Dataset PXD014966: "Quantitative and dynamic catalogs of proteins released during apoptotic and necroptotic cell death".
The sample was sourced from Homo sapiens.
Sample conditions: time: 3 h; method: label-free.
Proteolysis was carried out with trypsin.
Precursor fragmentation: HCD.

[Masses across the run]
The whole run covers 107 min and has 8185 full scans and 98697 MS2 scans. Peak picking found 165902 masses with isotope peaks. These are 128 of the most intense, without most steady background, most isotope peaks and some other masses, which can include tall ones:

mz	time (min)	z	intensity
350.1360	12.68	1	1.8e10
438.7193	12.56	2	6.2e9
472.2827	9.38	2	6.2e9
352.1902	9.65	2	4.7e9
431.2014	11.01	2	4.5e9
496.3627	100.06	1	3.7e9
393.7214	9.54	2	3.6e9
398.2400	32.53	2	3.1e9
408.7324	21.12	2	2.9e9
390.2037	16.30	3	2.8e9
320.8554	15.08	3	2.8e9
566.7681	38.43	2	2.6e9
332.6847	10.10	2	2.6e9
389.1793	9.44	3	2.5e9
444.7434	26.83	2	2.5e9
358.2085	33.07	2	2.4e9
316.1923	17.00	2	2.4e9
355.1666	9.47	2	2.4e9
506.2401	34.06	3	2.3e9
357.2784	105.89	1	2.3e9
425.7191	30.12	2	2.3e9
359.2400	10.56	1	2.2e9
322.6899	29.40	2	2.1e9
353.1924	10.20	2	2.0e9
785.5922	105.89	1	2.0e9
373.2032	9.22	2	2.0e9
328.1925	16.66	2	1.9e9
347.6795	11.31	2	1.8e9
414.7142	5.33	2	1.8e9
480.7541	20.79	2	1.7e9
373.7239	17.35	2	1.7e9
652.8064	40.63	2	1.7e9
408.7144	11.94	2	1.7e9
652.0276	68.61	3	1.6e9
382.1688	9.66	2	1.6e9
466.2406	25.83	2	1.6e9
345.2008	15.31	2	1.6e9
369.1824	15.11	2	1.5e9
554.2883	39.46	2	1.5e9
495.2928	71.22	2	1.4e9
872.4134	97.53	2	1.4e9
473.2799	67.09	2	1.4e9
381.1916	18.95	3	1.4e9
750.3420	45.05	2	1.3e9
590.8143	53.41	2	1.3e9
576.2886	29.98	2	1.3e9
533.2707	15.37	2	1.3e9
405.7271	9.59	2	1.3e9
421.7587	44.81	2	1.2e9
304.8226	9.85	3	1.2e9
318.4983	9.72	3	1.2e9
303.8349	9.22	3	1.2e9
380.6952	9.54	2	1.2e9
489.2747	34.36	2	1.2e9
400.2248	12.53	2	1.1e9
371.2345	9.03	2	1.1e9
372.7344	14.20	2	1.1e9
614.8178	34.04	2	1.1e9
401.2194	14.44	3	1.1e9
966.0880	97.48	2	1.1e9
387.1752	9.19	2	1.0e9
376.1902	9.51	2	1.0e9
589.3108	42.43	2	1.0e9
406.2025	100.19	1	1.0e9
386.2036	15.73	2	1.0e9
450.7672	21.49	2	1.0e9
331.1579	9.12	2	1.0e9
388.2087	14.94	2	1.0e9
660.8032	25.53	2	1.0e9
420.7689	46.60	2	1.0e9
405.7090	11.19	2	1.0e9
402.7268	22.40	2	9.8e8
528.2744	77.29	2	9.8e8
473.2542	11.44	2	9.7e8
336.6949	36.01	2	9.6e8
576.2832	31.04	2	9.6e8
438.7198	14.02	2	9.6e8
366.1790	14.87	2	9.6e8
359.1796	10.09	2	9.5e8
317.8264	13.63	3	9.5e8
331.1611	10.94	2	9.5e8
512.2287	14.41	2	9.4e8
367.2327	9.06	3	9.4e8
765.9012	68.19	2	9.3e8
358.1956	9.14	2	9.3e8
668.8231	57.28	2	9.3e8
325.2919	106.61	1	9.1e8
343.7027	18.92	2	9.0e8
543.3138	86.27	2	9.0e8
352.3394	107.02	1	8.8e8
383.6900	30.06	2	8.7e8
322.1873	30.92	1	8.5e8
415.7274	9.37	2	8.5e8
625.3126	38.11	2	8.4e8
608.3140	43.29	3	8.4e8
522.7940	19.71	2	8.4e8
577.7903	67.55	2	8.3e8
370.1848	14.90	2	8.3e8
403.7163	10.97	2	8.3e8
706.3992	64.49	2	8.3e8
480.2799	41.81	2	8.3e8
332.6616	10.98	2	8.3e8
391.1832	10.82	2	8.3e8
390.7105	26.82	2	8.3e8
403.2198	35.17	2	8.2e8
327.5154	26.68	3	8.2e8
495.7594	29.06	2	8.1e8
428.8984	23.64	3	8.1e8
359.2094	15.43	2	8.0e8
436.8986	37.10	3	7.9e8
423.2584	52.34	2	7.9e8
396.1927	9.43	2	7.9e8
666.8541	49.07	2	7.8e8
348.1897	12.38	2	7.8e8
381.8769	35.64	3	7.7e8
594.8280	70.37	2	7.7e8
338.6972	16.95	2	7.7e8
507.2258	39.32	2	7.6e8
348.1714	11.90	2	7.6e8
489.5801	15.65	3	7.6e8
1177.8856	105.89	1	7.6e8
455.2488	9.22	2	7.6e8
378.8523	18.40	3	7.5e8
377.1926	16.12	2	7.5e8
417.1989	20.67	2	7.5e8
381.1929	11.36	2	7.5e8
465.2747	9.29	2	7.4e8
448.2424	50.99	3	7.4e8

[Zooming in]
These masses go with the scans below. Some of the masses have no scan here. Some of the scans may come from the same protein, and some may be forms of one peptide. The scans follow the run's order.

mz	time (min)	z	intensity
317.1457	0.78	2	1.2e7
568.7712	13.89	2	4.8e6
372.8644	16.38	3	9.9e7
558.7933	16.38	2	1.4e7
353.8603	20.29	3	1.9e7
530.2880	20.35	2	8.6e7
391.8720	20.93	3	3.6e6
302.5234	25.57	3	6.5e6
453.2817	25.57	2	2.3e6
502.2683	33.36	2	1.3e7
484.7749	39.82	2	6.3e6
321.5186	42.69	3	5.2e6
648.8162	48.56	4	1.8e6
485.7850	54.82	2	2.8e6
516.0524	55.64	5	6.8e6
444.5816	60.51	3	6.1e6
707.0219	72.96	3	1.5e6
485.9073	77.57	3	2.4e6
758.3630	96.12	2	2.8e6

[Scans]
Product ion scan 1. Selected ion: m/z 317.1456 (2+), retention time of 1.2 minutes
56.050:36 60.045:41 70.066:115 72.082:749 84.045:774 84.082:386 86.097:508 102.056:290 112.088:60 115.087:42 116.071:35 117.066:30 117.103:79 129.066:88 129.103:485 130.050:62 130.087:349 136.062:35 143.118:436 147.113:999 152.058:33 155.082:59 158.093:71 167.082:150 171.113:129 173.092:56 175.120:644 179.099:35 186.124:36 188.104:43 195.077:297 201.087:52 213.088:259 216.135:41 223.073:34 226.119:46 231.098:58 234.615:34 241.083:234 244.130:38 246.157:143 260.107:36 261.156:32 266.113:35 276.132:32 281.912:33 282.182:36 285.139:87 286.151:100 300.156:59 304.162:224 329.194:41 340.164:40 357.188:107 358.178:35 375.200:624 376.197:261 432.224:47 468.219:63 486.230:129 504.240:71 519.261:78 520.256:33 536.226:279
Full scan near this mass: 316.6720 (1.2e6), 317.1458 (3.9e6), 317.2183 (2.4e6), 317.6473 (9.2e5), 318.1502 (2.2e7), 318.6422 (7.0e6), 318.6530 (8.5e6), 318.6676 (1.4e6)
Ions assigned: nothing assigned
Candidate: not identified

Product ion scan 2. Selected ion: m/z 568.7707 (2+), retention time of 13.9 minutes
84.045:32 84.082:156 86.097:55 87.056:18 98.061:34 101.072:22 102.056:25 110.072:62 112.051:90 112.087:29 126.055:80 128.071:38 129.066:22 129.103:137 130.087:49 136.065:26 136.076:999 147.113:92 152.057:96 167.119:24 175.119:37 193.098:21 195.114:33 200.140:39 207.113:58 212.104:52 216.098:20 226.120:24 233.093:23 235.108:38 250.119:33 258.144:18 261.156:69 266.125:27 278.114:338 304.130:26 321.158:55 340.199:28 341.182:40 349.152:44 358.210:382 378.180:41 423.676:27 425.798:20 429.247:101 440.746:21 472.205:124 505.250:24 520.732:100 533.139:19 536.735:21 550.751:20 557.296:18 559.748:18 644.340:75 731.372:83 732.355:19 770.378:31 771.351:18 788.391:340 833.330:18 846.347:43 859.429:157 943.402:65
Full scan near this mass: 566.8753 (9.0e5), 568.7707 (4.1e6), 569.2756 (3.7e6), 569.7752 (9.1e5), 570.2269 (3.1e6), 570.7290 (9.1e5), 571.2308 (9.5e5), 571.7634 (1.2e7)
Ions assigned: immonium Y (136.076); y3 (358.210); y8 (788.391); b3 (278.114); y9 (859.429); immonium K-17 (84.082); y1-18 (129.103); y4 (429.247); y1 (147.113); y7 (731.372); y6 (644.340); y2 (261.156); internal YA-28 (207.113); a4 (321.158); internal PN (212.104); y1-17 (130.087); b4 (349.152); y3-17 (341.182); internal YA (235.108); a3 (250.119); immonium Q-17 (84.045); y8-18 (770.378); y3-18 (340.199); immonium Q (101.072); internal AG (129.066); internal SQ (216.098); a2 (87.056)
Candidate: GGYAGSSQAPNK
Match confidence: high
Not ruled out: none
Protein: Ubiquitin-associated protein 2 (UBAP2, Q5T6F2)

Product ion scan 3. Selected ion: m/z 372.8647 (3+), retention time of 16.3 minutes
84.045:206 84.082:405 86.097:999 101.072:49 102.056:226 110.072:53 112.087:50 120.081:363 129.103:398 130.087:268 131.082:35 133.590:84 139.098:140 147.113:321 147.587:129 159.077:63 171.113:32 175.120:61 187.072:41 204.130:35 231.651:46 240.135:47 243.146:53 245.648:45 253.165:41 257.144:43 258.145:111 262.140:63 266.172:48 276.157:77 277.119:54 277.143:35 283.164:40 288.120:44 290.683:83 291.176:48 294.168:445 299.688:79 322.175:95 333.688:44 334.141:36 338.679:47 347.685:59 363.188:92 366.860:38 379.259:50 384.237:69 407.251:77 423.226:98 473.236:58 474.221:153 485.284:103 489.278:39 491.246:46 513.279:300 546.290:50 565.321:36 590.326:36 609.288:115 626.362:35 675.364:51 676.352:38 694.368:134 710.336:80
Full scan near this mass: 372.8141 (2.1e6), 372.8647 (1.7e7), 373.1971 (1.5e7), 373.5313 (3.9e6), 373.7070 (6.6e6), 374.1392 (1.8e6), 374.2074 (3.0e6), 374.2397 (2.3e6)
Ions assigned: immonium L/I (86.097); b2 (294.168); immonium K-17 (84.082); y1-18 (129.103); immonium F (120.081); y1 (147.113); y1-17 (130.087); immonium E (102.056); immonium E-18 (84.045); b6 (694.368); b2^2+ (147.587); y5 (609.288); y2-18 (258.145); y3 (423.226); y6 (710.336); b3 (407.251); y2 (276.157); internal TG (159.077); b6^2+ (347.685); internal EF (277.119); immonium H (110.072); immonium R-17 (112.087); a3 (379.259); a2 (266.172); b6-18^2+ (338.679); b4-18^2+ (245.648); internal TGE (288.120); internal GE (187.072); b5^2+ (283.164); b6-18 (676.352); p-18^3+ (366.860); internal GEF (334.141); b5 (565.321); internal TG-28 (131.082); b2-17 (277.143); b3^2+ (204.130)
Candidate: RHLTGEFEK
Match confidence: high
Not ruled out: none
Protein: GTP-binding nuclear protein Ran (RAN, P62826)

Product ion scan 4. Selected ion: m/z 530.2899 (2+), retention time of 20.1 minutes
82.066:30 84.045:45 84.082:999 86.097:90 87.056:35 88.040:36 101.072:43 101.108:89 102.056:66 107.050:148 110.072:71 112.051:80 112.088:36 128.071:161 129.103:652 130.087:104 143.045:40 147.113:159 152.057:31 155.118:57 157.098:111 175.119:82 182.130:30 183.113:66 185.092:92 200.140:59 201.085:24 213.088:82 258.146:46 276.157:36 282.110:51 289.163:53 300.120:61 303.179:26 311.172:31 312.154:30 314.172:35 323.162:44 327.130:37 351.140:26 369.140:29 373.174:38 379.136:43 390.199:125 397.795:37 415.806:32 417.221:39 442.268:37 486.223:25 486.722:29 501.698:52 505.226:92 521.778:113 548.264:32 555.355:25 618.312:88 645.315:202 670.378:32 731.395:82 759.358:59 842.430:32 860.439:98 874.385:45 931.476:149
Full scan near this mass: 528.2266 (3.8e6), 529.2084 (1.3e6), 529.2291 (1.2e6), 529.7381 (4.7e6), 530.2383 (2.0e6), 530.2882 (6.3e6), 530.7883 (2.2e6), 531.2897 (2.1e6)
Ions assigned: immonium K-17 (84.082); y1-18 (129.103); y1 (147.113); y8 (931.476); y3 (390.199); p-17^2+ (521.778); y1-17 (130.087); y7 (860.439); y4 (505.226); immonium L/I (86.097); a1 (101.108); y5 (618.312); y6 (731.395); b2-17 (183.113); immonium E (102.056); b2 (200.140); y2-18 (258.146); immonium E-18 (84.045); y3-17 (373.174); b4 (442.268); immonium D (88.040); y2 (276.157); immonium N (87.056); internal AEL (314.172); b6 (670.378); y7-18 (842.430); b3-18 (311.172); b3-17 (312.154); b2-18 (182.130); b5 (555.355)
Candidate: KAELLDNEK
Match confidence: fairly high
Not ruled out: none
Protein: Calcyclin-binding protein (CACYBP, Q9HB71)

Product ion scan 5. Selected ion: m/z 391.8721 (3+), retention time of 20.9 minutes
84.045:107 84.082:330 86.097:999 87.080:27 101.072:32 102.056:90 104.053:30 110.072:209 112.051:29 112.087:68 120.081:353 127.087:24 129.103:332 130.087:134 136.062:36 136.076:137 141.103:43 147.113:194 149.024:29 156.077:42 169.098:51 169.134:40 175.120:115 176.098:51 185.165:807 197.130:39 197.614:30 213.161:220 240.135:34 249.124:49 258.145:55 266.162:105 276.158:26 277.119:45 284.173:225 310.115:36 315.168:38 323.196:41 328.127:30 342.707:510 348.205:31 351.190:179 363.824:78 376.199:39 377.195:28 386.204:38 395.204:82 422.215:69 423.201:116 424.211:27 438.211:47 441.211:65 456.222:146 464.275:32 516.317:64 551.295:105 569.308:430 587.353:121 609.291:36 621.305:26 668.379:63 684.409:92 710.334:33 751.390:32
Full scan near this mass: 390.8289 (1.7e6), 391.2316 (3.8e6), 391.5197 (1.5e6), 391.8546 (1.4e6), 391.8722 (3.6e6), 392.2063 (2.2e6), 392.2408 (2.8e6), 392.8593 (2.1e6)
Against scan 3, this peptide measures about 57.02 Da heavier. The peaks in common include that scan's y1, y2, y5 and y6. Moved by the same mass, divided by the ion's charge: scan 3's b2 to 351.190, b2^2+ to 176.098, b3 to 464.275, b6 to 751.390, b6^2+ to 376.199.
Ions assigned: immonium L/I (86.097); immonium F (120.081); y1-18 (129.103); immonium K-17 (84.082); immonium H (110.072); y1 (147.113); b2 (351.190); y1-17 (130.087); immonium E-18 (84.045); immonium E (102.056); immonium R-17 (112.087); b7-17^2+ (441.211); y2-18 (258.145); b2^2+ (176.098); a2 (323.196); b6^2+ (376.199); p-17^3+ (386.204); y5 (609.291); y6 (710.334); b6 (751.390); b3 (464.275); y2 (276.158)
Candidate: RH[+57.0215]LTGEFEK
Match confidence: low
Not ruled out: [+57.0215]-RHLTGEFEK (very low)
These differ only in where the modification sits.
Protein: GTP-binding nuclear protein Ran (RAN, P62826), if the peptide is right

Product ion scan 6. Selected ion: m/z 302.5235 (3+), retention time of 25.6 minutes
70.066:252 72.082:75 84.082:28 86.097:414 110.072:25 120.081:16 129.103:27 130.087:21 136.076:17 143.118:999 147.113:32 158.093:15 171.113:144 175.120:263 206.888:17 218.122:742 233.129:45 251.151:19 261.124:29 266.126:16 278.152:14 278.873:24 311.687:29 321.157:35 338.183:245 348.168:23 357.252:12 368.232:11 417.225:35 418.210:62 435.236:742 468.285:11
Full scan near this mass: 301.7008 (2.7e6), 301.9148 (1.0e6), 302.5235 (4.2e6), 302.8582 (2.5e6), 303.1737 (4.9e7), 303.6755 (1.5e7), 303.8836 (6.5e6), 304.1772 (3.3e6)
Ions assigned: a2 (143.118); immonium L/I (86.097); immonium P (70.066); b2 (171.113); immonium V (72.082); y1 (147.113); y5^2+ (311.687); immonium K-17 (84.082); y1-18 (129.103); immonium H (110.072); y1-17 (130.087); internal LH (251.151); internal HQ (266.126); y3 (357.252); y6^2+ (368.232); y4-17 (468.285)
Candidate: AVLHQPLK
Match confidence: high
Not ruled out: none
Protein: Protein transport protein Sec24D (SEC24D, O94855)

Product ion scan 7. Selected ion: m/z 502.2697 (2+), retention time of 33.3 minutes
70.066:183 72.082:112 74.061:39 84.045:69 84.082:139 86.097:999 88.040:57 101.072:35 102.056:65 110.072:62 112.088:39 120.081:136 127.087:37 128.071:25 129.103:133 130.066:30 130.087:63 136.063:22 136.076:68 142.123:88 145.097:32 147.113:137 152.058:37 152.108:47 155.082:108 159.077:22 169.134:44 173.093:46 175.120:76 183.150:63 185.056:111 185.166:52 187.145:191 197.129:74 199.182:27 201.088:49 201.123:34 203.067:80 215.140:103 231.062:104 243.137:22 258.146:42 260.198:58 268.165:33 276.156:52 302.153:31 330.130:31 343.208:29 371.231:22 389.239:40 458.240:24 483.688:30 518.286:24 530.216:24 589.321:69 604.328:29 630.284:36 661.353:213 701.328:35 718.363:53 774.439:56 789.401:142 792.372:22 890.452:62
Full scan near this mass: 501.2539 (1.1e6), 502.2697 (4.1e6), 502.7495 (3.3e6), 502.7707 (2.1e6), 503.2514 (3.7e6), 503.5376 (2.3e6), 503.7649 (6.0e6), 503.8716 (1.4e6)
Ions assigned: immonium L/I (86.097); a2 (187.145); y7 (789.401); immonium K-17 (84.082); y1 (147.113); y1-18 (129.103); internal TA-18 (155.082); b2 (215.140); b2-18 (197.129); y5 (589.321); immonium E-18 (84.045); immonium E (102.056); y1-17 (130.087); y8 (890.452); y2 (260.198); y6 (718.363); internal AE (201.088); internal TA (173.093); y3 (389.239); immonium T (74.061); b3-18 (268.165); internal TA-28 (145.097); internal EAE (330.130); y4 (518.286); internal EL (243.137); y3-18 (371.231)
Candidate: LTAEAEELK
Match confidence: high
Not ruled out: none
Protein: Sterol O-acyltransferase 1 (SOAT1, P35610)

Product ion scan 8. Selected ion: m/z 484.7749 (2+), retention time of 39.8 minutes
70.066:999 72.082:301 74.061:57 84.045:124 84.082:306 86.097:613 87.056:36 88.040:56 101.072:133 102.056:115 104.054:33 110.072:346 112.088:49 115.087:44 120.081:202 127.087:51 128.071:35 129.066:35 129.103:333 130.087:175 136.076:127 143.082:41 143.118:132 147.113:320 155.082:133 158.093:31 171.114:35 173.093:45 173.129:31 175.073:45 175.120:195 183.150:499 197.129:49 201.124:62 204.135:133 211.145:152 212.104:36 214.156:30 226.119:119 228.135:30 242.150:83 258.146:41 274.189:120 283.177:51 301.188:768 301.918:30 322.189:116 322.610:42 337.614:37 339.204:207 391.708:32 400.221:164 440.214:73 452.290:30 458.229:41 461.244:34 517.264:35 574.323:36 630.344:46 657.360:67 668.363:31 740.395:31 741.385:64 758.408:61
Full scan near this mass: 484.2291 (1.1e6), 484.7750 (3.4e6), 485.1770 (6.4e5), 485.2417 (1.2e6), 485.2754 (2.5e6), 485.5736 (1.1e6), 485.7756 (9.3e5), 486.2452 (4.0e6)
Ions assigned: immonium P (70.066); y3 (301.188); immonium L/I (86.097); a2 (183.150); y1-18 (129.103); y1 (147.113); immonium K-17 (84.082); b3 (339.204); y1-17 (130.087); b2 (211.145); y2 (204.135); immonium Q (101.072); internal PG (155.082); immonium Q-17 (84.045); internal IQ (242.150); y7-17 (741.385); y7 (758.408); immonium T (74.061); immonium D (88.040); internal PG-28 (127.087); y3-18 (283.177); y6 (630.344); internal QLTD (458.229); y5 (517.264); b6 (668.363); y7-18 (740.395); b4 (452.290); internal IQ-28 (214.156)
Candidate: PIQLTDPGK
Match confidence: high
Not ruled out: none
Protein: RNA 3'-terminal phosphate cyclase-like protein (RCL1, Q9Y2P8)

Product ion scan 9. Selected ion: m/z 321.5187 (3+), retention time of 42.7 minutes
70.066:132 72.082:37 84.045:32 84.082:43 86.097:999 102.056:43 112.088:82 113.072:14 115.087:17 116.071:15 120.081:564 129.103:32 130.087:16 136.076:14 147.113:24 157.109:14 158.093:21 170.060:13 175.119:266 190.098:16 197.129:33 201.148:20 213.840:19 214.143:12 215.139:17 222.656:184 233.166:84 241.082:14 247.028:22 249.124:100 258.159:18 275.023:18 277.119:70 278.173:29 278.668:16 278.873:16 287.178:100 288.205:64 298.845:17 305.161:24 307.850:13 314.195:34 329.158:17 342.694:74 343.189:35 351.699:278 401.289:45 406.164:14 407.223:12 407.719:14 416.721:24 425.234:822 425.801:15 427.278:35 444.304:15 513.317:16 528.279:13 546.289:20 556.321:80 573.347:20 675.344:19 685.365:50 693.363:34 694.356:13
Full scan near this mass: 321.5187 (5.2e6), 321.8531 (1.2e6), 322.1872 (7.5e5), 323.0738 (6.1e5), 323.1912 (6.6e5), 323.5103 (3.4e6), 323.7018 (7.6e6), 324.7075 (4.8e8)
Ions assigned: immonium L/I (86.097); immonium F (120.081); y5^2+ (351.699); y1 (175.119); y3^2+ (222.656); y4^2+ (287.178); a2 (233.166); immonium R-17 (112.088); y4-17 (556.321); y5-18^2+ (342.694); y5-17 (685.365); immonium E (102.056); y3-17 (427.278); y5-17^2+ (343.189); y2-17 (314.195); immonium E-18 (84.045); y4-18^2+ (278.173); y1-17 (158.093); y4 (573.347); y3 (444.304); y1-18 (157.109); internal EELR (528.279); y3-17^2+ (214.143)
Candidate: FLEELRR
Match confidence: fairly high
Not ruled out: none
Protein: Anoctamin-9 (ANO9, A1A5B4) (or a close relative)

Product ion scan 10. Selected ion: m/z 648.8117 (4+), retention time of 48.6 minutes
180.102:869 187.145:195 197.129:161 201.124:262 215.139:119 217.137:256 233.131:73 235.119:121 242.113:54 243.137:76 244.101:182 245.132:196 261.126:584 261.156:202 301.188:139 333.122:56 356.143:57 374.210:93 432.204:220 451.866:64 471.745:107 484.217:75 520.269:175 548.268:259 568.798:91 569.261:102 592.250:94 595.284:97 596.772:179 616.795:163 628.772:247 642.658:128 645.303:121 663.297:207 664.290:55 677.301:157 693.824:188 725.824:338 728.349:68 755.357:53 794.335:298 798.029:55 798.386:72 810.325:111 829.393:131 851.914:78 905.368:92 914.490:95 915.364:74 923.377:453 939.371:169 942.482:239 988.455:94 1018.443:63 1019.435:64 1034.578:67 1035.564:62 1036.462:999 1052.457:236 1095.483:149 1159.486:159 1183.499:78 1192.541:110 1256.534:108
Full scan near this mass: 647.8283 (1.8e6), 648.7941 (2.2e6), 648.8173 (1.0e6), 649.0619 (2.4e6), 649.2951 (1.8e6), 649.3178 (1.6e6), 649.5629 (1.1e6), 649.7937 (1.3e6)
Ions assigned: y12^2+ (725.824); b2 (201.124); y10^2+ (628.772); y3 (432.204); y12-64^2+ (693.824); y10-64^2+ (596.772); y9 (1159.486); y11^2+ (677.301); y9-64 (1095.483); y10-64 (1192.541); y10 (1256.534); y4 (569.261); y12^3+ (484.217); y11^3+ (451.866); y20^3+ (798.029); y6 (755.357)
Candidate: TVTIENHPHLPPPPM[+15.9949]C[+57.0215]SVHPC[+57.0215]R
Match confidence: fairly high
Not ruled out: none
Protein: Ubiquitin-like-conjugating enzyme ATG3 (ATG3, Q9NT62)
Likely also present: LM[+15.9949]IEMDGTENK, 2+, precursor 648.79. Ions: b2 (261.126); y2 (261.156); b3 (374.210); y5 (548.268); y6 (663.297); y7 (794.335); y8 (923.377); y9 (1036.462); y10 (1183.499)

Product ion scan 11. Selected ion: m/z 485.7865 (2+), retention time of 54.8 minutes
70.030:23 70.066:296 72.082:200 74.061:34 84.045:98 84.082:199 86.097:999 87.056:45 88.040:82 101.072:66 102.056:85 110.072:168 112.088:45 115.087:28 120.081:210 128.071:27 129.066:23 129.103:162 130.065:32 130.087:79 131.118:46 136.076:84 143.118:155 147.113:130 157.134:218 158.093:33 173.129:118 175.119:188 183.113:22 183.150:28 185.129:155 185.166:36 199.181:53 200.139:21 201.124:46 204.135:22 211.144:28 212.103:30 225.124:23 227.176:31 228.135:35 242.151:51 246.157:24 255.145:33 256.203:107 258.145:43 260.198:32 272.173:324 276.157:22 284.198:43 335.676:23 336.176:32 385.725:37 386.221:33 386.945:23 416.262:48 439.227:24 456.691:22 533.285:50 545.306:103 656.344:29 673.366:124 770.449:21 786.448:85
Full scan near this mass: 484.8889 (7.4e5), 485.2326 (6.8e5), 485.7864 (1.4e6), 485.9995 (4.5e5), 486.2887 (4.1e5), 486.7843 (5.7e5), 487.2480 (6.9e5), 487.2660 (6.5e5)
Ions assigned: immonium L/I (86.097); a2 (157.134); y1 (175.119); b2 (185.129); y5 (673.366); y4 (545.306); immonium E-18 (84.045); y6 (786.448); immonium E (102.056); immonium Q (101.072); y3 (416.262); immonium R-17 (112.088); y1-17 (158.093); y5-17 (656.344)
Candidate: ALLQELQR
Match confidence: high
Not ruled out: none
Protein: Adenine DNA glycosylase (MUTYH, Q9UIF7)

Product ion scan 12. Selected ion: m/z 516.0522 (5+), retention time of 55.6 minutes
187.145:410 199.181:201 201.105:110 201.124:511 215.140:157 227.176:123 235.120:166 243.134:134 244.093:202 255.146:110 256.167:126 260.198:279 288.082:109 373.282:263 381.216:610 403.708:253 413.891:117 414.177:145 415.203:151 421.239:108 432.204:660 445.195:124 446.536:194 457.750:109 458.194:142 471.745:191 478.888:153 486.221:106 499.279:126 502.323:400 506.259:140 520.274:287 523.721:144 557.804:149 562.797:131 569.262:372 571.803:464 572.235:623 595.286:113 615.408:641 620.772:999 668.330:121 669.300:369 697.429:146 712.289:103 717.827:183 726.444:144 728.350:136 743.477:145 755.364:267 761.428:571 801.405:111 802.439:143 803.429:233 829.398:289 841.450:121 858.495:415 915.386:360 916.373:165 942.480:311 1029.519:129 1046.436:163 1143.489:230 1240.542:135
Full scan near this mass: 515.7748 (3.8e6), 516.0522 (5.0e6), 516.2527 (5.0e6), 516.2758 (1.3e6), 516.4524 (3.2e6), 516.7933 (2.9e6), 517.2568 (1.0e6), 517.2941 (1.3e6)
Compared with scan 10, the neutral mass is about 15.99 Da lighter. The peaks in common include scan 10's b2, y3, y4 and y6. Shifted by that mass, divided by the ion's charge: that scan's y9 to 1143.489, y10 to 1240.542, y10^2+ to 620.772, y11^2+ to 669.300, y11^3+ to 446.536.
Ions assigned: y10^2+ (620.772); y3 (432.204); b2 (201.124); b10^2+ (571.803); y4 (569.262); y11^2+ (669.300); y7 (915.386); y6 (755.364); y9 (1143.489); y11^3+ (446.536); y12^2+ (717.827); y8 (1046.436); y12^3+ (478.888); y8^2+ (523.721); b9-18^2+ (506.259); y10 (1240.542); b10-18^2+ (562.797); b9 (1029.519); y5 (668.330); b11^3+ (413.891); internal NHPH (486.221); internal PMC[+57.0215]SVH (712.289)
Candidate: TVTIENHPHLPPPPMC[+57.0215]SVHPC[+57.0215]R
Match confidence: high
Not ruled out: none
Protein: Ubiquitin-like-conjugating enzyme ATG3 (ATG3, Q9NT62)
Likely also present: GDDQLELIK, 2+, precursor 515.77. Ions: y2 (260.198); b3 (288.082); y3 (373.282); y4 (502.323); y5 (615.408); y7 (858.495)

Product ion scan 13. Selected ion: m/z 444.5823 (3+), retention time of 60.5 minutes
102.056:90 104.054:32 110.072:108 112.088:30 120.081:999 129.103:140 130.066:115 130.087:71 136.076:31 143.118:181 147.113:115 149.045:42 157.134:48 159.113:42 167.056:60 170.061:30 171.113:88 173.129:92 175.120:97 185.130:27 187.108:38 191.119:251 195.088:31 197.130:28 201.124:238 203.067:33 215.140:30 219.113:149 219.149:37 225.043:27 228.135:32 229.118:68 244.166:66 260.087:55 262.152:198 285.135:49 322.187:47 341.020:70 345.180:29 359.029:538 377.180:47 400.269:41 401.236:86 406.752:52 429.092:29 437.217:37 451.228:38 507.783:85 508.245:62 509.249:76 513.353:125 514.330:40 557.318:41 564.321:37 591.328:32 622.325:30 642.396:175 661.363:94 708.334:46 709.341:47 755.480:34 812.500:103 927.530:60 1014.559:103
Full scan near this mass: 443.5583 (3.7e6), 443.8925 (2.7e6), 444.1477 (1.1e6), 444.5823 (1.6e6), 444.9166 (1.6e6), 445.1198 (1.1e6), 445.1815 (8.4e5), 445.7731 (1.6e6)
Ions assigned: immonium F (120.081); a2 (191.119); internal AV-28 (143.118); y5 (642.396); b2 (219.113); y1-18 (129.103); y4 (513.353); y1 (147.113); y9 (1014.559); y7 (812.500); immonium E (102.056); internal AV (171.113); y9^2+ (507.783); y1-17 (130.087); y2 (244.166); y8 (927.530); internal SDG (260.087); y7^2+ (406.752); internal VS-28 (159.113); y3 (400.269); y10^2+ (557.318); internal VS (187.108); y6 (755.480); internal SD (203.067); immonium R-17 (112.088)
Candidate: FAVSDGLELRPK
Match confidence: high
Not ruled out: none
Protein: Solute carrier family 25 member 32 (SLC25A32, Q9H2D1)

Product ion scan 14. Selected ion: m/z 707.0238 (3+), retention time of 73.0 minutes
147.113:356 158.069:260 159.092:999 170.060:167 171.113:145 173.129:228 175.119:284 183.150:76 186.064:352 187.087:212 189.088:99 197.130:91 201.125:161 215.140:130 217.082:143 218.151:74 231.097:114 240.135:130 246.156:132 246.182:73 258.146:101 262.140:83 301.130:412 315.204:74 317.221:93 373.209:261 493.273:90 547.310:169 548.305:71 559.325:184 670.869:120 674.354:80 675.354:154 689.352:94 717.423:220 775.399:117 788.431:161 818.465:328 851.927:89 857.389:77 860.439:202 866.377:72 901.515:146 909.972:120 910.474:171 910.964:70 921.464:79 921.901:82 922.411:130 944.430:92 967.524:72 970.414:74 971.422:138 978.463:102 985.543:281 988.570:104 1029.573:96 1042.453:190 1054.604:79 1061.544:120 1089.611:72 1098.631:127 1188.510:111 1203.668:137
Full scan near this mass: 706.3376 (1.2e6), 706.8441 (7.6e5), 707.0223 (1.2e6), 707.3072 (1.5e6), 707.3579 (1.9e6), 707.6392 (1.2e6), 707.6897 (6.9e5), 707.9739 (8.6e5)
Ions assigned: immonium W (159.092); b3 (301.130); y1 (147.113); y8 (818.465); internal TGIT (373.209); y7 (717.423); y16^2+ (860.439); y17^2+ M+1 (910.474); y5 (547.310); y12 (1203.668); y13^2+ (670.869); y17^2+ (909.972); b11 (1188.510); y10 (988.570); b19-17^2+ (978.463); y3 (317.221); y16-17^2+ (851.927); y2 (246.182); y11 (1089.611)
Candidate: GGWVDTYHNTGITGITEAVK
Match confidence: fairly high
Not ruled out: none
Protein: Ubiquitin-like-conjugating enzyme ATG3 (ATG3, Q9NT62)

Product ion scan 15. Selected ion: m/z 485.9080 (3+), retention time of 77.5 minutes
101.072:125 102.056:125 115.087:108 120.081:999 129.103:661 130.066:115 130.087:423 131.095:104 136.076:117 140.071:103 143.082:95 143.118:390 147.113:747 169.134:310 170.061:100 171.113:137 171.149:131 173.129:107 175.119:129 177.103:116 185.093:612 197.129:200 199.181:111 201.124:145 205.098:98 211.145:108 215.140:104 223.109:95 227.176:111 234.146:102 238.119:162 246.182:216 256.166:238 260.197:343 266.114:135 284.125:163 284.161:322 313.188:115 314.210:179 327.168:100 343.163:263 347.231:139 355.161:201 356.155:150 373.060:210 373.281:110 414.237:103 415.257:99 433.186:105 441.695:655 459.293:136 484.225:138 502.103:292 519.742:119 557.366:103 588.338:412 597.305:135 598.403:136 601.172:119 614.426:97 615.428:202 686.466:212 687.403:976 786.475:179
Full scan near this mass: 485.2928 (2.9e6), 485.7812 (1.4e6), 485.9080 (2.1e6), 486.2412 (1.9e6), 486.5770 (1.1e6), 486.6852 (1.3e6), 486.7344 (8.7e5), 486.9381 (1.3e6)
Ions assigned: immonium F (120.081); y1 (147.113); y1-18 (129.103); y1-17 (130.087); y2 (246.182); y3 (347.231); a2 (177.103); y4-17^2+ (215.140); b2 (205.098)
Candidate: FGNEVIPVTVTVK + an iron(III) ion in place of three protons (+52.911 Da) (site open)
Match confidence: very low
Not ruled out: none
Protein: Acetyl-CoA acetyltransferase, mitochondrial (ACAT1, P24752), if the peptide is right

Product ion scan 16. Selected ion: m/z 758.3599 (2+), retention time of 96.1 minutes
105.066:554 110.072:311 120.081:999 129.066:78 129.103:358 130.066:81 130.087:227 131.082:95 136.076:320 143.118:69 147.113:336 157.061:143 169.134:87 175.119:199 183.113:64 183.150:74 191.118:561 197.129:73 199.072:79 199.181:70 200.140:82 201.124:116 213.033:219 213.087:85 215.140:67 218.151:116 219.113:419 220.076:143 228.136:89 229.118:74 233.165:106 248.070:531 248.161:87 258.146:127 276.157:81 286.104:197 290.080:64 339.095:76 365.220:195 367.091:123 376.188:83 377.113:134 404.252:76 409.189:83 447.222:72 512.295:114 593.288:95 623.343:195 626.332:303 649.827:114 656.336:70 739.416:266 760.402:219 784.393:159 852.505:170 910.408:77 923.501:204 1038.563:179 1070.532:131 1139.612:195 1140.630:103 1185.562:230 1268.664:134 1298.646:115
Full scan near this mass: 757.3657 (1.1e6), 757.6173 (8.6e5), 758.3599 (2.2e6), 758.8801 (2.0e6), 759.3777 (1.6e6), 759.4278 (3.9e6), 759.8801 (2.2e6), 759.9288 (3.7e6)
Ions assigned: immonium F (120.081); b2 (248.070); y1-18 (129.103); y1 (147.113); y5 (626.332); y6 (739.416); y1-17 (130.087); y10 (1139.612); y3 (365.220); y9 (1038.563); y7 (852.505); a2 (220.076); b3 (377.113); y11 (1268.664); y2-17 (201.124); y2 (218.151); internal NFF (409.189); y2-18 (200.140)
Candidate: SC[+57.0215]ETDALINFFAK
Match confidence: high
Not ruled out: none
Protein: Protein transport protein Sec24D (SEC24D, O94855)
Likely also present: AFLDFYHSFLEK, 2+, precursor 758.88. Ions: b2 (219.113); y2 (276.157); b4 (447.222); y5 (623.343); y6 (760.402); y8 (1070.532); y9 (1185.562); y10 (1298.646)

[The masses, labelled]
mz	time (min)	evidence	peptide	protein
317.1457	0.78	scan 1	not assigned	-
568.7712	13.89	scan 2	GGYAGSSQAPNK	UBAP2
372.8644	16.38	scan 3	RHLTGEFEK	RAN
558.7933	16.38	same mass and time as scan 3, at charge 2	RHLTGEFEK	RAN
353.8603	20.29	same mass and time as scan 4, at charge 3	KAELLDNEK	CACYBP
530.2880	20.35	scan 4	KAELLDNEK	CACYBP
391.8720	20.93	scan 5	RH[+57.0215]LTGEFEK (uncertain)	RAN, if the peptide is right
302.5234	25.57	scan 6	AVLHQPLK	SEC24D
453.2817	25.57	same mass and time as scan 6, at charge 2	AVLHQPLK	SEC24D
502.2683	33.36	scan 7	LTAEAEELK	SOAT1
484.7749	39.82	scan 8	PIQLTDPGK	RCL1
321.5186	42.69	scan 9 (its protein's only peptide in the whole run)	FLEELRR	ANO9 (or a close relative) (rests on one peptide)
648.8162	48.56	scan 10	TVTIENHPHLPPPPM[+15.9949]C[+57.0215]SVHPC[+57.0215]R	ATG3
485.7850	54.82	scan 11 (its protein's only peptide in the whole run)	ALLQELQR	MUTYH (rests on one peptide)
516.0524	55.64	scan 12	TVTIENHPHLPPPPMC[+57.0215]SVHPC[+57.0215]R	ATG3
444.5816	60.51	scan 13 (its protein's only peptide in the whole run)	FAVSDGLELRPK	SLC25A32 (rests on one peptide)
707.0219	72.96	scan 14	GGWVDTYHNTGITGITEAVK	ATG3
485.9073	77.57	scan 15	FGNEVIPVTVTVK with an iron(III) ion in place of three protons (+52.911 Da) (unlocalised) (only a guess)	ACAT1, if the peptide is right
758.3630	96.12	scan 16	SC[+57.0215]ETDALINFFAK	SEC24D

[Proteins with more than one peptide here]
- Scans 6 and 16: 2 peptides of Protein transport protein Sec24D (SEC24D, O94855). These scans cover residues 779-791 and 796-803 of its 1032 residues.
- Scans 10, 12 and 14: 2 peptides of Ubiquitin-like-conjugating enzyme ATG3 (ATG3, Q9NT62). These scans cover residues 105-124 and 244-265 of its 314 residues.